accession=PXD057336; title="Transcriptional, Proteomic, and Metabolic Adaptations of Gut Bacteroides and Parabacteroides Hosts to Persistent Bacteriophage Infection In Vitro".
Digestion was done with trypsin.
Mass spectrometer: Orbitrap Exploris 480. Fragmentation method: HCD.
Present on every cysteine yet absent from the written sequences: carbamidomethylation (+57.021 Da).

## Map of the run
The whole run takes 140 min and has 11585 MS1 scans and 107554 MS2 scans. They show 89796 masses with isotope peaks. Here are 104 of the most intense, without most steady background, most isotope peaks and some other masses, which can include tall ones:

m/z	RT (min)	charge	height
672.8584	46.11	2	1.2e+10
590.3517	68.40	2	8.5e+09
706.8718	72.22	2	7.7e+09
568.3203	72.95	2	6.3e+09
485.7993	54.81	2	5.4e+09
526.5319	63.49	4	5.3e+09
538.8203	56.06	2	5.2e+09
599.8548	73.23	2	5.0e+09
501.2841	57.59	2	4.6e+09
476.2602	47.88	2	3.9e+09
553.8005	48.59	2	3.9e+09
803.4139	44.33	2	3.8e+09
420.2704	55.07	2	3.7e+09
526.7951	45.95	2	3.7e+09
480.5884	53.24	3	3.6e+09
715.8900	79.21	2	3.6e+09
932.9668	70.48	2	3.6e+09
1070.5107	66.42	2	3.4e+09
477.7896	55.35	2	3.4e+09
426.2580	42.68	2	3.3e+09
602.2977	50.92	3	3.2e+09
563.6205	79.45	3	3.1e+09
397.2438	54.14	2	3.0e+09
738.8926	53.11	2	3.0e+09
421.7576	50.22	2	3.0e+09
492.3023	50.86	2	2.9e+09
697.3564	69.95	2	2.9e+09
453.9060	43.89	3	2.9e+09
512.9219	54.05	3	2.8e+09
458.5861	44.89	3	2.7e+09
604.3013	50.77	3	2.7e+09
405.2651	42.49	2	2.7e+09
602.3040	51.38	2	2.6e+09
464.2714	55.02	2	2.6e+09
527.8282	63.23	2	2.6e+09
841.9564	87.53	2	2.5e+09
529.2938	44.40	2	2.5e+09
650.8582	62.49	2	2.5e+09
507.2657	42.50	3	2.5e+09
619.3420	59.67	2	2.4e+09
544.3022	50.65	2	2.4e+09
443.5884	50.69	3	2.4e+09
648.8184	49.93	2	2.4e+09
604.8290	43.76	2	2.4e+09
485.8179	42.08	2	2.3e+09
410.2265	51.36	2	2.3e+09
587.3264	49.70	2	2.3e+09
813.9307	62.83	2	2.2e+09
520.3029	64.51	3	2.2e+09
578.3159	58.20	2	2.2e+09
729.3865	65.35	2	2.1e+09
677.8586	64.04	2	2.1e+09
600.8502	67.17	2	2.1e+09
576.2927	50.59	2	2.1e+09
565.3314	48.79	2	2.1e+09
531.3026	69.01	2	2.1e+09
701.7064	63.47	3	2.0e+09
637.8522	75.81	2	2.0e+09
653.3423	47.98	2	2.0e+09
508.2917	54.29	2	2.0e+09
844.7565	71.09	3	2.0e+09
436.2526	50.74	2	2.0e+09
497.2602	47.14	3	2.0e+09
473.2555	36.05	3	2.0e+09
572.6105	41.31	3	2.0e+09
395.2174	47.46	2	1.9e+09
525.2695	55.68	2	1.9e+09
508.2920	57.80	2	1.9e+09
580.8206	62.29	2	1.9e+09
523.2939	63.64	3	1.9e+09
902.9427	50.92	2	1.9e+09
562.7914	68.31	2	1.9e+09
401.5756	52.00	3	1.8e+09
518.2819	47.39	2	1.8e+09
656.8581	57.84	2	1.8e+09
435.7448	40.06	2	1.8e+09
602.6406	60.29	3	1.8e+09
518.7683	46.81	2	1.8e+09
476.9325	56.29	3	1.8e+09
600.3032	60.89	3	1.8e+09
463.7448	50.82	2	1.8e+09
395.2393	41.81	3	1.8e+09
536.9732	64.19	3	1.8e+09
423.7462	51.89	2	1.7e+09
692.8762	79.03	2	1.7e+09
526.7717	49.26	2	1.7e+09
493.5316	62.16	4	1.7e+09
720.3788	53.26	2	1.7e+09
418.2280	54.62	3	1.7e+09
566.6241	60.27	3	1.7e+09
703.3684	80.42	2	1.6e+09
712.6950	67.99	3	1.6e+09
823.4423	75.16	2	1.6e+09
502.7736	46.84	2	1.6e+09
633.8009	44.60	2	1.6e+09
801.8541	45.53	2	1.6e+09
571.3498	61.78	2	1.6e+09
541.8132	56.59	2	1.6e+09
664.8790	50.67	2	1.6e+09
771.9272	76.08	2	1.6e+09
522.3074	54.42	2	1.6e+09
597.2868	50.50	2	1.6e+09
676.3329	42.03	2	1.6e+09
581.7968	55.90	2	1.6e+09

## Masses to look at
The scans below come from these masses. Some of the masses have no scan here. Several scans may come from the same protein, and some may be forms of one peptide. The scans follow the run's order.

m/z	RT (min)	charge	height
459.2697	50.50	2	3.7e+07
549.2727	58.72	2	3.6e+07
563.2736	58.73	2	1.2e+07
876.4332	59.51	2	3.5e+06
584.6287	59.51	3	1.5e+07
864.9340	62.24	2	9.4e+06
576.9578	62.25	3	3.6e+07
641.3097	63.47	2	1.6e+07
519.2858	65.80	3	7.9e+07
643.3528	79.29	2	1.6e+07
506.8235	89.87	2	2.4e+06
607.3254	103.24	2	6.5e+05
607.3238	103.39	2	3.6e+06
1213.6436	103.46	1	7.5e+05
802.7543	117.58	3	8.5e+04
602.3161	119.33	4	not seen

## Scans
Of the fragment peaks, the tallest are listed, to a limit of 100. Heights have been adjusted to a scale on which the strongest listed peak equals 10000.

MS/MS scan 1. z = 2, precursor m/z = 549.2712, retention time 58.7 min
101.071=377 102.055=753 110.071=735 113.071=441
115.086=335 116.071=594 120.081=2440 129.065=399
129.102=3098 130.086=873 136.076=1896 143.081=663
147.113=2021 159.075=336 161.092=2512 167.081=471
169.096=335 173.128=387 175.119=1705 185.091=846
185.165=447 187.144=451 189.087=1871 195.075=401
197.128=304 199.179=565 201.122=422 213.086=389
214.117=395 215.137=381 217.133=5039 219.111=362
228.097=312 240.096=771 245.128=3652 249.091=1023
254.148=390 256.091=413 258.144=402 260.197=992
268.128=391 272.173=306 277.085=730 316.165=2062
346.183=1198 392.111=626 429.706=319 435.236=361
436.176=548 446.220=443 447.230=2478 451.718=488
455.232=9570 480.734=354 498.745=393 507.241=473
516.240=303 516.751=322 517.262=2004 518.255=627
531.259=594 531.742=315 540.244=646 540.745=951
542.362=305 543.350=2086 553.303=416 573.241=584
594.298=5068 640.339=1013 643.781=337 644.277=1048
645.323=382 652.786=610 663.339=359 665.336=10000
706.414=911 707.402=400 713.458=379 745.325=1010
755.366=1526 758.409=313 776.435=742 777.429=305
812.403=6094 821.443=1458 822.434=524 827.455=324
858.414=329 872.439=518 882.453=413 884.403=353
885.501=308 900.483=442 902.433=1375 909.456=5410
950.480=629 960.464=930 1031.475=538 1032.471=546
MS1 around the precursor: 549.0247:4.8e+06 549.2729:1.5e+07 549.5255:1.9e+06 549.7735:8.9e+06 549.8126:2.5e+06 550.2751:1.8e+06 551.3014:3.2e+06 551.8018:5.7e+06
First choice: TSPFAFTGNR (99%)
Protein: Glutamine synthetase (glnA_2, A0A6N2WSI1, Bacteroides intestinalis)
Matched peaks: 120.08 = F immonium, 159.08 = internal TG, 161.09 = a2+, 167.08 = internal SP-H2O, 175.12 = y1+, 185.09 = internal SP, 189.09 = b2+, 217.13 = internal PF-CO, 219.11 = internal FA, 245.13 = internal PF, 258.14 = a3+, 268.13 = b3-H2O+, 316.17 = internal PFA, 346.18 = y3+, 447.23 = y4+, 455.23 = y8++, 498.75 = y9++, 594.30 = y5+, 665.34 = y6+, 812.40 = y7+, 909.46 = y8+
Likely interfering peptide: M(+15.99)EDYPSVLK, 2+, precursor 549.26. Ions: 147.11 = y1+, 260.20 = y2+, 277.09 = b2+, 392.11 = b3+, 543.35 = y5+, 706.41 = y6+, 821.44 = y7+, 950.48 = y8+

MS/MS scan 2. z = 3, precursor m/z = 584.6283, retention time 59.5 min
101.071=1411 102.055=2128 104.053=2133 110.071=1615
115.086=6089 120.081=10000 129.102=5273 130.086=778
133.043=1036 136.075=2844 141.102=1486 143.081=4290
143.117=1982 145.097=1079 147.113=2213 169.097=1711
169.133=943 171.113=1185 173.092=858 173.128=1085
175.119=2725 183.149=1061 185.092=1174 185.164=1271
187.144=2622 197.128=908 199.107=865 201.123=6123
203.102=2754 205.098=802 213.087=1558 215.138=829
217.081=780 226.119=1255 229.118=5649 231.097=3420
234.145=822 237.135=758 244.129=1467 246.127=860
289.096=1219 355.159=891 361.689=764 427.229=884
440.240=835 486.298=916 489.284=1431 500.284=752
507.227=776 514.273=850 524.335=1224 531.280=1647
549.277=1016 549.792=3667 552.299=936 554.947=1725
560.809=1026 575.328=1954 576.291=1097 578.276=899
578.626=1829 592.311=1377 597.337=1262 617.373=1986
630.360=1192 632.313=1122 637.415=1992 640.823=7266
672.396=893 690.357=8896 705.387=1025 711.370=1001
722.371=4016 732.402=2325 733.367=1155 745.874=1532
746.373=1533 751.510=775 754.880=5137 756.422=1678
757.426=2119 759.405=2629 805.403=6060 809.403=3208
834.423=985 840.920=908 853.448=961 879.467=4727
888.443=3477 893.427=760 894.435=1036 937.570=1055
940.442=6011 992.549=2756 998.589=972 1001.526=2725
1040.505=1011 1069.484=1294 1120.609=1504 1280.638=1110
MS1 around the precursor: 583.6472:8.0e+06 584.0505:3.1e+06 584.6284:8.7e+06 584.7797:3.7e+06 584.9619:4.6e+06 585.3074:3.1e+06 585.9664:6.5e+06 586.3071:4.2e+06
First choice: AATEVCQLFDKNVTR (99%)
Protein: Glutamine synthetase (glnA_2, A0A6N2WSI1, Bacteroides intestinalis)
Matched peaks: 101.07 = Q immonium, 102.06 = E immonium, 115.09 = a2+, 120.08 = F immonium, 133.04 = C(cam) immonium, 143.08 = b2+, 175.12 = y1+, 226.12 = b3-H2O+, 244.13 = b3+, 355.16 = b4-H2O+, 440.24 = y7++, 489.28 = y4+, 552.30 = y9-NH3++, 560.81 = y9++, 578.63 = parent-H2O+++, 617.37 = y5+, 640.82 = y10++, 690.36 = y11++, 732.40 = y6+, 745.87 = y12-H2O++, 746.37 = y12-NH3++, 754.88 = y12++, 805.40 = y13++, 840.92 = y14++, 879.47 = y7+, 992.55 = y8+, 1120.61 = y9+, 1280.64 = y10+
Likely interfering peptide: VEMSPYDLSK, 2+, precursor 584.78. Ions: 147.11 = y1+, 229.12 = b2+, 234.15 = y2+, 722.37 = y6+, 809.40 = y7+, 940.44 = y8+, 1069.48 = y9+

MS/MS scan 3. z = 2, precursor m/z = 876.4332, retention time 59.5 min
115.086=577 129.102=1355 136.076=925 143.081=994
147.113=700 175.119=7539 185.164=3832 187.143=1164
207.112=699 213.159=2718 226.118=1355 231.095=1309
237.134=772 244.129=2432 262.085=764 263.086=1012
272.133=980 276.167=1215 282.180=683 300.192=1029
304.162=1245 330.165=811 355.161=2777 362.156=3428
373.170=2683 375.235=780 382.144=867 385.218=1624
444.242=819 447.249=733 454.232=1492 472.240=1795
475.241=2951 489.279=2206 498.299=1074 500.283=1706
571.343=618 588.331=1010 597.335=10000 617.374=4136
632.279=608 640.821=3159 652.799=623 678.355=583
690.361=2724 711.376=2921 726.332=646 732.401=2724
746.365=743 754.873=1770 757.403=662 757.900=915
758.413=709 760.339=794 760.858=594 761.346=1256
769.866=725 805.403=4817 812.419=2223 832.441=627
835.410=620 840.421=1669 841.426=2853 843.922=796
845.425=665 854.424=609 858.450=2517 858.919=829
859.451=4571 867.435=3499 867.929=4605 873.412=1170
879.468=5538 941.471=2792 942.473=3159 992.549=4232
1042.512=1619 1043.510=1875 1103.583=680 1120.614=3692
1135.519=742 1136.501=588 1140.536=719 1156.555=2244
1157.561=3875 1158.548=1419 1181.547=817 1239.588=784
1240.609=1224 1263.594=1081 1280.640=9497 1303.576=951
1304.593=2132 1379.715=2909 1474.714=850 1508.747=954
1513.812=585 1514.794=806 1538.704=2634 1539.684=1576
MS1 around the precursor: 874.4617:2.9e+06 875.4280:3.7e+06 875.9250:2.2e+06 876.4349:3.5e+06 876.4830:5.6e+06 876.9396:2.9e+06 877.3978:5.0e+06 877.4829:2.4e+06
The same neutral mass as scan 2, at another charge and at about the same time. The peaks in common include that scan's y7+, y8+, y9+, y10+, y10++, y11++, y12++ and y13++.
First choice: AATEVCQLFDKNVTR (90%)
Protein: Glutamine synthetase (glnA_2, A0A6N2WSI1, Bacteroides intestinalis)
Matched peaks: 115.09 = a2+, 143.08 = b2+, 175.12 = y1+, 226.12 = b3-H2O+, 231.10 = internal TE, 244.13 = b3+, 276.17 = y2+, 330.17 = internal TEV, 355.16 = b4-H2O+, 373.17 = b4+, 375.24 = y3+, 444.24 = a5+, 454.23 = b5-H2O+, 472.24 = b5+, 489.28 = y4+, 617.37 = y5+, 632.28 = b6+, 640.82 = y10++, 690.36 = y11++, 732.40 = y6+, 746.37 = y12-NH3++, 754.87 = y12++, 760.34 = b7+, 805.40 = y13++, 867.44 = parent-H2O++, 867.93 = parent-NH3++, 873.41 = b8+, 879.47 = y7+, 992.55 = y8+, 1103.58 = y9-NH3+, 1120.61 = y9+, 1135.52 = b10+, 1263.59 = b11+, 1280.64 = y10+, 1379.72 = y11+, 1508.75 = y12+
Likely interfering peptide: IVSFM(+15.99)NTTENPPVER, 2+, precursor 875.42. Ions: 213.16 = b2+, 300.19 = b3+, 304.16 = y2+, 500.28 = y4+, 597.34 = y5+, 711.38 = y6+, 840.42 = y7+, 941.47 = y8+, 1042.51 = y9+, 1156.56 = y10+

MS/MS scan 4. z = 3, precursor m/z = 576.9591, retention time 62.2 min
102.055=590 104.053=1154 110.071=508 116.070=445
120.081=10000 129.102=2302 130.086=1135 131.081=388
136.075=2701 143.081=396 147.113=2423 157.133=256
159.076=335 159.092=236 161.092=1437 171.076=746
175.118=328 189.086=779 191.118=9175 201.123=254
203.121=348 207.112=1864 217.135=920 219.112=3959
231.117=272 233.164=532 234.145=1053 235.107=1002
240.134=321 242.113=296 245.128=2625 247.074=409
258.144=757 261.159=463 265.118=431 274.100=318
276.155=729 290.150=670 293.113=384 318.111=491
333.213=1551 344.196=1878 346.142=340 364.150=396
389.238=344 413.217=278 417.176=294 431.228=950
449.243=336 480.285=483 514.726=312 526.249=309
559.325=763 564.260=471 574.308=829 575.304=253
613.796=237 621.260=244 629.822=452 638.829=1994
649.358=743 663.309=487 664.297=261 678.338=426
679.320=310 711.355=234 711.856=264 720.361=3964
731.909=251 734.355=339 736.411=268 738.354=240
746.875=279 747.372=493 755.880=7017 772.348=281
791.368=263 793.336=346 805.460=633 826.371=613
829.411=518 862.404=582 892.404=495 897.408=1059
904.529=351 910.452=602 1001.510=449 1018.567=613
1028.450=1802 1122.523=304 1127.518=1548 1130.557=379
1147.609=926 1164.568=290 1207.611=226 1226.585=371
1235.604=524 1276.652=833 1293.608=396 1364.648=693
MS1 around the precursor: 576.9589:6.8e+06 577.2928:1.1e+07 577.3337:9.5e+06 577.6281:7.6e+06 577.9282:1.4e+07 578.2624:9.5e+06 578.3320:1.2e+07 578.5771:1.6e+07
First choice: AFAYEENVRPYLEK (99%)
Protein: Glutamine synthetase (glnA_2, A0A6N2WSI1, Bacteroides intestinalis)
Matched peaks: 102.06 = E immonium, 120.08 = F immonium, 129.10 = y1-H2O+, 130.09 = y1-NH3+, 136.08 = Y immonium, 147.11 = y1+, 191.12 = a2+, 207.11 = internal AY-CO, 219.11 = b2+, 235.11 = internal AY, 258.14 = y2-H2O+, 265.12 = internal YE-CO, 276.16 = y2+, 290.15 = b3+, 293.11 = internal YE, 346.14 = internal AYE-H2O, 364.15 = internal AYE, 389.24 = y3+, 574.31 = y9++, 629.82 = y10-H2O++, 638.83 = y10++, 649.36 = y5+, 711.36 = y11-H2O++, 711.86 = y11-H2O++ M+1, 720.36 = y11++, 746.88 = y12-H2O++, 747.37 = y12-NH3++, 755.88 = y12++, 805.46 = y6+, 829.41 = y13++, 904.53 = y7+, 1018.57 = y8+, 1147.61 = y9+, 1276.65 = y10+
Likely interfering peptide: TSADMVVMAYHDTYK, 3+, precursor 577.93. Ions: 189.09 = b2+, 526.25 = y4+, 663.31 = y5+, 826.37 = y6+, 897.41 = y7+, 1028.45 = y8+, 1127.52 = y9+, 1226.59 = y10+

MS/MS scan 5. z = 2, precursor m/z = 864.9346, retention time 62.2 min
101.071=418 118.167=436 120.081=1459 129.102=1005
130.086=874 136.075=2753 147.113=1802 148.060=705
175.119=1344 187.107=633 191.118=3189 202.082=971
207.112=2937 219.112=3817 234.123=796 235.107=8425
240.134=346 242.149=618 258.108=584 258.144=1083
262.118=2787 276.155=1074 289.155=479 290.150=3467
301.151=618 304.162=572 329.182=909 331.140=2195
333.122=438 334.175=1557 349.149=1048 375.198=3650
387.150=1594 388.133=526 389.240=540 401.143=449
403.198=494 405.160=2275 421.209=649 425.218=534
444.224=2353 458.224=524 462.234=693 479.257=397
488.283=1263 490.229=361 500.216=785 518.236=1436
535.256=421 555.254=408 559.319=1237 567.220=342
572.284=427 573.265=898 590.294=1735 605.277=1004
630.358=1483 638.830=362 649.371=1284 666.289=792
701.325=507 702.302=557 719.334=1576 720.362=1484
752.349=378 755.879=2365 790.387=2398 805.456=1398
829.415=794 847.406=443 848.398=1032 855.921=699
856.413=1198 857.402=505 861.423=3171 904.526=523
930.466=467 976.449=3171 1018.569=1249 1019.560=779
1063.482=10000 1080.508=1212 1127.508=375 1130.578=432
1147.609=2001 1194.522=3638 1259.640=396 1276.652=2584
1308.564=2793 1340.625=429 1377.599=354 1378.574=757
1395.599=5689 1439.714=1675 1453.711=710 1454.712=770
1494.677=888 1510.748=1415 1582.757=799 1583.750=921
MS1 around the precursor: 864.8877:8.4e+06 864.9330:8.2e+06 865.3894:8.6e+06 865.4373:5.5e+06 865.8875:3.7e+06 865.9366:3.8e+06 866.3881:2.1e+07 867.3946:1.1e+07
Same neutral mass as scan 4, in a different charge state and at about the same time. The peaks in common include scan 4's y7+, y8+, y9+, y10+, y10++, y11++, y12++ and y13++.
First choice: AFAYEENVRPYLEK (99%)
Protein: Glutamine synthetase (glnA_2, A0A6N2WSI1, Bacteroides intestinalis)
Matched peaks: 120.08 = F immonium, 129.10 = y1-H2O+, 130.09 = y1-NH3+, 136.08 = Y immonium, 147.11 = y1+, 191.12 = a2+, 219.11 = b2+, 258.14 = y2-H2O+, 276.16 = y2+, 290.15 = b3+, 389.24 = y3+, 638.83 = y10++, 720.36 = y11++, 755.88 = y12++, 805.46 = y6+, 829.42 = y13++, 855.92 = parent-H2O++, 856.41 = parent-NH3++, 904.53 = y7+, 1018.57 = y8+, 1063.48 = b9-NH3+, 1080.51 = b9+, 1130.58 = y9-NH3+, 1147.61 = y9+, 1276.65 = y10+, 1340.63 = b11+, 1439.71 = y11+, 1453.71 = b12+, 1454.71 = b12+ M+1, 1510.75 = y12+, 1582.76 = b13+, 1583.75 = b13+ M+1
Likely interfering peptide: YAVSNMSDACAAIAER, 2+, precursor 864.89. Ions: 175.12 = y1+, 235.11 = b2+, 304.16 = y2+, 334.18 = b3+, 375.20 = y3+, 421.21 = b4+, 488.28 = y4+, 559.32 = y5+, 630.36 = y6+, 666.29 = b6+, 790.39 = y7+, 861.42 = y8+, 976.45 = y9+, 1194.52 = y11+, 1308.56 = y12+, 1395.60 = y13+

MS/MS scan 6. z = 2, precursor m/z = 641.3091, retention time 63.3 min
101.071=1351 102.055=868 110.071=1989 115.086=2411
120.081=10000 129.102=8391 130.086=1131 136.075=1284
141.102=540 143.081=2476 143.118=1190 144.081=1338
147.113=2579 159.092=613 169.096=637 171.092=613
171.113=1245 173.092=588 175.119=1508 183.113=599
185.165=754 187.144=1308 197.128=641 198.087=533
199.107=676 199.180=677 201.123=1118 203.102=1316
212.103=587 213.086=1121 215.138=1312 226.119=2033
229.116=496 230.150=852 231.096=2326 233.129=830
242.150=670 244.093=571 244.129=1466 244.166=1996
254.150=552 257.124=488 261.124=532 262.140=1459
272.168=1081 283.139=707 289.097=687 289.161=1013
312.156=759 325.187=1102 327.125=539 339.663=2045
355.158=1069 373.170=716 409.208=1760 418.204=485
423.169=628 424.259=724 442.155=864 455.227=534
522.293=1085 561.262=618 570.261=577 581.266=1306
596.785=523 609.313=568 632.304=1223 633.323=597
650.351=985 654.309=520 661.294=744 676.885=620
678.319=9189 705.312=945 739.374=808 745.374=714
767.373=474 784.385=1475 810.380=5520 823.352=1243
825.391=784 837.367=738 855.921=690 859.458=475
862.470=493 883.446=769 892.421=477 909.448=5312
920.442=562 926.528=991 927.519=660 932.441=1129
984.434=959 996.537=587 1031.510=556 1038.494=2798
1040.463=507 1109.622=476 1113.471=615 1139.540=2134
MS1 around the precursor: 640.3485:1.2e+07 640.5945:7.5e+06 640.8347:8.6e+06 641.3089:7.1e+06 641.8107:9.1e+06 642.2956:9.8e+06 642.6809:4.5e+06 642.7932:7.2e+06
Relative to scan 3, this peptide measures about 470.25 Da lighter. The peaks in common include scan 3's b2+, b3+ and b4+. Moved by the same mass, divided by the ion's charge: scan 3's y8+ to 522.29 (y4+ here), y9+ to 650.35 (y5+ here), y10+ to 810.38 (y6+ here), y11+ to 909.45 (y7+ here), y11++ to 455.23 (y7++ here).
First choice: AATEVCQLFDK (99%)
Protein: Glutamine synthetase (glnA_2, A0A6N2WSI1, Bacteroides intestinalis)
Matched peaks: 101.07 = Q immonium, 102.06 = E immonium, 115.09 = a2+, 120.08 = F immonium, 129.10 = y1-H2O+, 130.09 = y1-NH3+, 143.08 = b2+, 147.11 = y1+, 226.12 = b3-H2O+, 244.13 = b3+, 262.14 = y2+, 355.16 = b4-H2O+, 373.17 = b4+, 409.21 = y3+, 455.23 = y7++, 522.29 = y4+, 561.26 = y9-H2O++, 596.79 = y10-H2O++, 632.30 = parent-H2O++, 633.32 = y5-NH3+, 650.35 = y5+, 810.38 = y6+, 892.42 = y7-NH3+, 909.45 = y7+, 1038.49 = y8+, 1139.54 = y9+

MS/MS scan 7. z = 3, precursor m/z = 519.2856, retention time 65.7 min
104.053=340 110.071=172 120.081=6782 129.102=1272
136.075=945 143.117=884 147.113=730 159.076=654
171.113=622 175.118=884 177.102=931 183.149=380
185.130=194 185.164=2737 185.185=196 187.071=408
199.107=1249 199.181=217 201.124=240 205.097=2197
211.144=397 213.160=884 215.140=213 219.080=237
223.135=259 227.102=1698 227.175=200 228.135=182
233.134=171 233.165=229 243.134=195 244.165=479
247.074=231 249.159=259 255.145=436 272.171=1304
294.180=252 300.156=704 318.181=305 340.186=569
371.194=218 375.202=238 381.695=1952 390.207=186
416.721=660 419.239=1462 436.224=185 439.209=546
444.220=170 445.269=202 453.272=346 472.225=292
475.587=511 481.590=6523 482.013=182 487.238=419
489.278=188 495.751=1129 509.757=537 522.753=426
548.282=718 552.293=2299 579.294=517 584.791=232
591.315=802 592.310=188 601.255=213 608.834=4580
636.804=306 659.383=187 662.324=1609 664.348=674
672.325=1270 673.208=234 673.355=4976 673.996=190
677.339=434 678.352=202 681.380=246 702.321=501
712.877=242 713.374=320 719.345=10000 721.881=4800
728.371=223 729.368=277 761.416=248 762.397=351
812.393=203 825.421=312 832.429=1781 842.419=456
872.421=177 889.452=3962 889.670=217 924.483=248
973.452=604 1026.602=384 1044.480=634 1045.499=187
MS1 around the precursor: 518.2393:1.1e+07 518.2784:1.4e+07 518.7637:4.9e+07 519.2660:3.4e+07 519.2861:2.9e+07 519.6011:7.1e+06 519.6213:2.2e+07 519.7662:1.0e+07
First choice: IPEILLDTTDRNR (99%)
Protein: Glutamine synthetase (glnA_2, A0A6N2WSI1, Bacteroides intestinalis)
Matched peaks: 175.12 = y1+, 183.15 = a2+, 211.14 = b2+, 223.14 = y3++, 340.19 = b3+, 381.70 = y6++, 439.21 = y7++, 453.27 = b4+, 481.59 = y12+++, 487.24 = y8-NH3++, 495.75 = y8++, 552.29 = y9++, 608.83 = y10++, 664.35 = y11-H2O++, 673.36 = y11++, 681.38 = internal PEILLD, 712.88 = y12-H2O++, 713.37 = y12-NH3++, 721.88 = y12++
Likely interfering peptide: FGIGNEFPR, 2+, precursor 518.76. Ions: 205.10 = b2+, 272.17 = y2+, 318.18 = b3+, 375.20 = b4+, 419.24 = y3+, 548.28 = y4+, 662.32 = y5+, 719.35 = y6+, 832.43 = y7+, 889.45 = y8+

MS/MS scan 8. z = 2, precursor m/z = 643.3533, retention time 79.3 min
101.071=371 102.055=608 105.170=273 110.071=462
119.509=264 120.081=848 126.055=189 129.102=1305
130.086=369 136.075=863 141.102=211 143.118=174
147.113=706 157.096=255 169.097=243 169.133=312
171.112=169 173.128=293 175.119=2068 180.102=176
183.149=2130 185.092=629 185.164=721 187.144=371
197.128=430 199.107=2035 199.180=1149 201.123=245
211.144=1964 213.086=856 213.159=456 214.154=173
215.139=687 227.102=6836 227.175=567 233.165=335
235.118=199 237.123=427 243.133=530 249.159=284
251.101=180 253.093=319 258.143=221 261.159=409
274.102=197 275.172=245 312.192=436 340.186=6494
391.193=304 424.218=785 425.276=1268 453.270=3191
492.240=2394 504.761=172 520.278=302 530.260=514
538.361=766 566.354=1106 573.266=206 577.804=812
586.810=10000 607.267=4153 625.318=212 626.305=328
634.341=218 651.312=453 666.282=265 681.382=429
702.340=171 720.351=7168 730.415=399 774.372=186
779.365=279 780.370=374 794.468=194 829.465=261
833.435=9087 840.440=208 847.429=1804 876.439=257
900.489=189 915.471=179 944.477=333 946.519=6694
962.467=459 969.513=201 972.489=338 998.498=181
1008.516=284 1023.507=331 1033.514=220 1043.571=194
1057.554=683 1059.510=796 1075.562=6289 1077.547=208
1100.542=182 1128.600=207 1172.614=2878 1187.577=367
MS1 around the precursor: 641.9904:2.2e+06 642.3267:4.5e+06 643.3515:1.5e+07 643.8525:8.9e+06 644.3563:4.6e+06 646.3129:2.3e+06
Against scan 7, this peptide measures about 270.14 Da lighter. The peaks in common include scan 7's b2+, b3+, b4+ and y1+. Moved by the same mass, divided by the ion's charge: scan 7's y12++ to 586.81 (y10++ here).
First choice: IPEILLDTTDR (99%)
Protein: Glutamine synthetase (glnA_2, A0A6N2WSI1, Bacteroides intestinalis)
Matched peaks: 102.06 = E immonium, 175.12 = y1+, 183.15 = a2+, 199.11 = internal PE-CO, 199.18 = internal IL-CO, 211.14 = b2+, 215.14 = internal EI-CO, 227.10 = internal PE, 227.18 = internal IL, 243.13 = internal EI, 312.19 = a3+, 340.19 = b3+, 391.19 = y3+, 425.28 = a4+, 453.27 = b4+, 492.24 = y4+, 538.36 = a5+, 566.35 = b5+, 577.80 = y10-H2O++, 586.81 = y10++, 607.27 = y5+, 634.34 = parent-H2O++, 681.38 = internal PEILLD, 702.34 = y6-H2O+, 720.35 = y6+, 794.47 = b7+, 833.44 = y7+, 946.52 = y8+, 1057.55 = y9-H2O+, 1075.56 = y9+, 1172.61 = y10+

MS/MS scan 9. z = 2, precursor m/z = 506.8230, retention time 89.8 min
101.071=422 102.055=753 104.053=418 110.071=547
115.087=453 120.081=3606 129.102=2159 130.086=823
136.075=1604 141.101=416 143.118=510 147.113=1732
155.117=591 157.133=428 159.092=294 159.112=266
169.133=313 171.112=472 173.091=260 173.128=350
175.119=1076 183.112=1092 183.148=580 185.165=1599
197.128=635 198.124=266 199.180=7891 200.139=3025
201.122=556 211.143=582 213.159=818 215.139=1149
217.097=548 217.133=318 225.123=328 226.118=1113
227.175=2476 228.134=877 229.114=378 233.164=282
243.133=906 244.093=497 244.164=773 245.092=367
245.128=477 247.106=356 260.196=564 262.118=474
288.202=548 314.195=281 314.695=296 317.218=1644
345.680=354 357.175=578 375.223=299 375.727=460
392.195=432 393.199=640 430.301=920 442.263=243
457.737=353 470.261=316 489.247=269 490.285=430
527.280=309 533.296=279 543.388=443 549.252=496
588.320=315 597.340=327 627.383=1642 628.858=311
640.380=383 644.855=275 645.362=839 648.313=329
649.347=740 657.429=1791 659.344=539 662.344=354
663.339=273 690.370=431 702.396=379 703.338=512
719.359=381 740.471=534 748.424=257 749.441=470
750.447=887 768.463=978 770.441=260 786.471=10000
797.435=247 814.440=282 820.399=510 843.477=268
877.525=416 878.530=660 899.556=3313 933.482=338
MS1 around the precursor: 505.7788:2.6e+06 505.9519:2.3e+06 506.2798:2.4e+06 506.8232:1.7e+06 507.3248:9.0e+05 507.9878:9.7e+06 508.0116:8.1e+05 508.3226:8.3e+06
First choice: LLENLLGLK (99%)
Protein: Glutamine synthetase (glnA_2, A0A6N2WSI1, Bacteroides intestinalis)
Matched peaks: 102.06 = E immonium, 129.10 = y1-H2O+, 130.09 = y1-NH3+, 147.11 = y1+, 199.18 = a2+, 227.18 = b2+, 260.20 = y2+, 317.22 = y3+, 357.18 = internal LEN, 430.30 = y4+, 442.26 = a4+, 470.26 = b4+, 543.39 = y5+, 657.43 = y6+, 768.46 = y7-H2O+, 786.47 = y7+, 899.56 = y8+

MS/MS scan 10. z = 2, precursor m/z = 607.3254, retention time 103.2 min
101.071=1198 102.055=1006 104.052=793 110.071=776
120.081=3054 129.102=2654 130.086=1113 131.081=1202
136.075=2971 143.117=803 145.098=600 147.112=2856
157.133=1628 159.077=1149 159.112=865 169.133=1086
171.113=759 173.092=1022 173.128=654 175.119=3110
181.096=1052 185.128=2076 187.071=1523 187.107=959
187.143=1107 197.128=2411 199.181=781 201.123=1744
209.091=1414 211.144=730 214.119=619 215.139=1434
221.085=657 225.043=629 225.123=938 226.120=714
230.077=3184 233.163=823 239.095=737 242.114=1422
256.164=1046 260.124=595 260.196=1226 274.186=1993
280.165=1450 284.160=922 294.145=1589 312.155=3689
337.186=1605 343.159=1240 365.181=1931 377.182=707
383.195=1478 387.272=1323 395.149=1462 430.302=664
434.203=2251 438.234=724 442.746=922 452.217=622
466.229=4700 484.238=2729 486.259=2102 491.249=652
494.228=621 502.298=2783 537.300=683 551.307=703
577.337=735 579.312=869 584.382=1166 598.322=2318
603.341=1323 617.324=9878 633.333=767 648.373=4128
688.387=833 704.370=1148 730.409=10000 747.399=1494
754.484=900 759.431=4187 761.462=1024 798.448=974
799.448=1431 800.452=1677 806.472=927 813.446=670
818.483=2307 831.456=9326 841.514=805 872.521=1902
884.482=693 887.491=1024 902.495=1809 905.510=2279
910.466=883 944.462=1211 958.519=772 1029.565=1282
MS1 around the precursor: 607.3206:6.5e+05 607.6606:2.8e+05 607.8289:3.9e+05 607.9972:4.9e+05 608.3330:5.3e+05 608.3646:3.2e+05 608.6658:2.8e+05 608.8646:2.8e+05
First choice: (-17.03)-QLSATLDDIVR (99%)
Protein: Glutamine synthetase (glnA_2, A0A6N2WSI1, Bacteroides intestinalis)
Matched peaks: 101.07 = Q immonium, 131.08 = internal SA-CO, 145.10 = internal AT-CO, 159.08 = internal SA, 173.09 = internal AT, 173.13 = internal LS-CO, 175.12 = y1+, 187.14 = internal TL-CO, 197.13 = a2+, 201.12 = internal LS, 215.14 = internal TL, 225.12 = b2+, 242.11 = internal SAT-H2O, 260.12 = internal SAT, 274.19 = y2+, 284.16 = a3+, 294.15 = b3-H2O+, 312.16 = b3+, 365.18 = b4-H2O+, 383.20 = b4+, 387.27 = y3+, 442.75 = y8-H2O++, 466.23 = b5-H2O+, 484.24 = b5+, 486.26 = y9-H2O++, 502.30 = y4+, 579.31 = b6-H2O+, 598.32 = parent-H2O++, 617.32 = y5+, 730.41 = y6+, 813.45 = y7-H2O+, 831.46 = y7+, 884.48 = y8-H2O+, 902.50 = y8+

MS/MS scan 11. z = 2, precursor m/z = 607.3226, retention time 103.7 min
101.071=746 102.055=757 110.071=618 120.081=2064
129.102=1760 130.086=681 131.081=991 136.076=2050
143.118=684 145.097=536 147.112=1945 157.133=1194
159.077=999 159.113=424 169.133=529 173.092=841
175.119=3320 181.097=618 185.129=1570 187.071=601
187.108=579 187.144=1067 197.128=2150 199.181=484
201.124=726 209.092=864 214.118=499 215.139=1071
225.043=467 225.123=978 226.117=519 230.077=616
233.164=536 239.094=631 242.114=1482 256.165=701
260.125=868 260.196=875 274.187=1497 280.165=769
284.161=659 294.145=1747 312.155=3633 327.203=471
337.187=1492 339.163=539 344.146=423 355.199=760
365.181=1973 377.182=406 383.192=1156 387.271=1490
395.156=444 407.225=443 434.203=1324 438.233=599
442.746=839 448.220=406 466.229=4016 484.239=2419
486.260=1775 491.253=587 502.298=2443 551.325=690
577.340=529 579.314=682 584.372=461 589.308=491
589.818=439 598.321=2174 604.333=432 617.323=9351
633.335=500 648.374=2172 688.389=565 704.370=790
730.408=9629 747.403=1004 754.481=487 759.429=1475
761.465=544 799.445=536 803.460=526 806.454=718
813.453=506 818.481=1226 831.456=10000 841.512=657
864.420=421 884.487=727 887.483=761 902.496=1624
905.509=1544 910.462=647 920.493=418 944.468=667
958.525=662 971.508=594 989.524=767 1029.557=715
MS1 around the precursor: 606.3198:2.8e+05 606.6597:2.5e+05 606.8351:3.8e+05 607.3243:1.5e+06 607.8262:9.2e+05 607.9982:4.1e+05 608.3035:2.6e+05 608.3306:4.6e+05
The same precursor as scan 10 and at about the same time. Recurring here: scan 10's y1+, y2+, y3+, y4+, y5+, y6+, y7+ and y8+.
First choice: (-17.03)-QLSATLDDIVR (99%)
Protein: Glutamine synthetase (glnA_2, A0A6N2WSI1, Bacteroides intestinalis)
Matched peaks: 101.07 = Q immonium, 131.08 = internal SA-CO, 145.10 = internal AT-CO, 159.08 = internal SA, 173.09 = internal AT, 175.12 = y1+, 187.14 = internal TL-CO, 197.13 = a2+, 201.12 = internal LS, 215.14 = internal TL, 225.12 = b2+, 242.11 = internal SAT-H2O, 260.13 = internal SAT, 274.19 = y2+, 284.16 = a3+, 294.15 = b3-H2O+, 312.16 = b3+, 344.15 = internal LDD, 355.20 = a4+, 365.18 = b4-H2O+, 383.19 = b4+, 387.27 = y3+, 407.23 = y7-H2O++, 442.75 = y8-H2O++, 466.23 = b5-H2O+, 484.24 = b5+, 486.26 = y9-H2O++, 502.30 = y4+, 579.31 = b6-H2O+, 598.32 = parent-H2O++, 617.32 = y5+, 730.41 = y6+, 813.45 = y7-H2O+, 831.46 = y7+, 884.49 = y8-H2O+, 902.50 = y8+, 971.51 = y9-H2O+, 989.52 = y9+

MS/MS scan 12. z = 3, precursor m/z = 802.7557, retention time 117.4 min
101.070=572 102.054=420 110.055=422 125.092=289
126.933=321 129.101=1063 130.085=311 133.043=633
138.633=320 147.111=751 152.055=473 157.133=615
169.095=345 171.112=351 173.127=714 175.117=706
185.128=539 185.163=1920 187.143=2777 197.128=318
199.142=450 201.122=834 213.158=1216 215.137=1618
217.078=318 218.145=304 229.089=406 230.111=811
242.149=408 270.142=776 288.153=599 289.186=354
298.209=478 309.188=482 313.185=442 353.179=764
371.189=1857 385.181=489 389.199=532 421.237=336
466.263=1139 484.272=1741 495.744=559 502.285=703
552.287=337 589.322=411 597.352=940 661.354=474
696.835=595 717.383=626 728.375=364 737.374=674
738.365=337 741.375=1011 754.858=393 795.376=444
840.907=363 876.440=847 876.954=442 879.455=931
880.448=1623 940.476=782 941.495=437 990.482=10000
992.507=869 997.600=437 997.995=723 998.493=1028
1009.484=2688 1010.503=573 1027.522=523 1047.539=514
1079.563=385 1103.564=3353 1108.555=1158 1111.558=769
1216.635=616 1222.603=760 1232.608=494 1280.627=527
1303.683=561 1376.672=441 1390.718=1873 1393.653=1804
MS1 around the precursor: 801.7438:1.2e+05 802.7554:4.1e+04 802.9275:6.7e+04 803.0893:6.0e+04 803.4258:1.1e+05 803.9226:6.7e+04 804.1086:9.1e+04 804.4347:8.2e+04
Compared with scan 2, this peptide measures about 654.38 Da heavier. The peaks in common include that scan's y1+, y7+, y10+ and y14++.
First choice: ALGAVDKAATEVCQLFDKNVTR (99%)
Protein: Glutamine synthetase (glnA_2, A0A6N2WSI1, Bacteroides intestinalis)
Matched peaks: 101.07 = Q immonium, 102.05 = E immonium, 133.04 = C(cam) immonium, 157.13 = a2+, 175.12 = y1+, 185.13 = b2+, 242.15 = b3+, 309.19 = y5++, 313.19 = b4+, 552.29 = y9-NH3++, 741.38 = y20+++, 840.91 = y14++, 876.44 = y15++, 879.46 = y7+, 940.48 = y16++, 998.00 = y17++, 998.49 = y17++ M+1, 1010.50 = b11-NH3+, 1027.52 = b11+, 1047.54 = y18++, 1103.56 = y9-NH3+, 1111.56 = y20++, 1280.63 = y10+
Likely interfering peptide: TISSILPIVDDFER, 2+, precursor 802.93. Ions: 215.14 = b2+, 389.20 = b4+, 502.29 = b5+, 990.48 = y8+, 1303.68 = y11+, 1390.72 = y12+

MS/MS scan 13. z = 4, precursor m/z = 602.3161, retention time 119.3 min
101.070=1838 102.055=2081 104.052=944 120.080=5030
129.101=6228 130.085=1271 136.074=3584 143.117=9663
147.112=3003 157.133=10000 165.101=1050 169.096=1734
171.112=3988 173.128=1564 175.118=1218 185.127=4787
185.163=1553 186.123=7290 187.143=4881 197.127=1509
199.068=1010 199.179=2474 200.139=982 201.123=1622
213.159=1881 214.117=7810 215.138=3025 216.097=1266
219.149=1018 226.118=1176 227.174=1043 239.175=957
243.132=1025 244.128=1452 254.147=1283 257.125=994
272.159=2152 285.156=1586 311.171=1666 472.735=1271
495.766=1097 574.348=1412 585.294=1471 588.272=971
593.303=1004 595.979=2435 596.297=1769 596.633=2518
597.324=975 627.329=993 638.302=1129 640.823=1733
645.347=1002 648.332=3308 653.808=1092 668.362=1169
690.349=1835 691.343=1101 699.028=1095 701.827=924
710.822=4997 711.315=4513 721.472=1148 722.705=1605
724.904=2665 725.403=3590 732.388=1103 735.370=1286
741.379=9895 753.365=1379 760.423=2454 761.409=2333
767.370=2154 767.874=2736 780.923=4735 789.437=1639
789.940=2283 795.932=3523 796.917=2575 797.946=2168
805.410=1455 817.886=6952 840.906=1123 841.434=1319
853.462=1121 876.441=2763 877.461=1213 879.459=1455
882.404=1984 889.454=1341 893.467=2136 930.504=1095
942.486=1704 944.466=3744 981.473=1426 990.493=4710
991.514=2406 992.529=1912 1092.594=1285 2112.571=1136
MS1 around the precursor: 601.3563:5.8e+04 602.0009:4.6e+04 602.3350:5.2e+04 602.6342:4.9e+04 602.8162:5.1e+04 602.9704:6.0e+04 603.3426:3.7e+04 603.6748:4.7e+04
Same neutral mass as scan 12, in a different charge state, but 2 min later. The peaks in common include that scan's b2+, y1+, y7+, y14++, y15++ and y20+++.
First choice: ALGAVDKAATEVCQLFDKNVTR (90%)
Protein: Glutamine synthetase (glnA_2, A0A6N2WSI1, Bacteroides intestinalis)
Matched peaks: 101.07 = Q immonium, 102.06 = E immonium, 120.08 = F immonium, 157.13 = a2+, 175.12 = y1+, 185.13 = b2+, 627.33 = y16+++, 640.82 = y10++, 690.35 = y11++, 732.39 = y6+, 741.38 = y20+++, 805.41 = y13++, 840.91 = y14++, 876.44 = y15++, 879.46 = y7+

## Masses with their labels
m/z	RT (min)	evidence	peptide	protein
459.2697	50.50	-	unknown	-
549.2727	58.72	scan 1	TSPFAFTGNR	Glutamine synthetase (A0A6N2WSI1)
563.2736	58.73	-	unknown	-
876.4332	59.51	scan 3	AATEVCQLFDKNVTR	Glutamine synthetase (A0A6N2WSI1)
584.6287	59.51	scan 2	AATEVCQLFDKNVTR	Glutamine synthetase (A0A6N2WSI1)
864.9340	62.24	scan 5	AFAYEENVRPYLEK	Glutamine synthetase (A0A6N2WSI1)
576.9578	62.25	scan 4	AFAYEENVRPYLEK	Glutamine synthetase (A0A6N2WSI1)
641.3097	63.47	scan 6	AATEVCQLFDK	Glutamine synthetase (A0A6N2WSI1)
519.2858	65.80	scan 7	IPEILLDTTDRNR	Glutamine synthetase (A0A6N2WSI1)
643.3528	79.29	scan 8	IPEILLDTTDR	Glutamine synthetase (A0A6N2WSI1)
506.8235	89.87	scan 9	LLENLLGLK	Glutamine synthetase (A0A6N2WSI1)
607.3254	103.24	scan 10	(-17.03)-QLSATLDDIVR	Glutamine synthetase (A0A6N2WSI1)
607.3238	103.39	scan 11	(-17.03)-QLSATLDDIVR	Glutamine synthetase (A0A6N2WSI1)
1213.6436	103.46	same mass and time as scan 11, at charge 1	(-17.03)-QLSATLDDIVR	Glutamine synthetase (A0A6N2WSI1)
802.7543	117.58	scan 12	ALGAVDKAATEVCQLFDKNVTR	Glutamine synthetase (A0A6N2WSI1)
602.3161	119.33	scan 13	ALGAVDKAATEVCQLFDKNVTR	Glutamine synthetase (A0A6N2WSI1)

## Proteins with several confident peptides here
- Scans 1, 2, 3, 4, 5, 6, 7, 8, 9, 10, 11, 12 and 13: 9 peptides of Glutamine synthetase (glnA_2, A0A6N2WSI1, Bacteroides intestinalis). These scans cover residues 186-207, 416-426, 448-470, 626-634 and 687-700 of its 729 residues.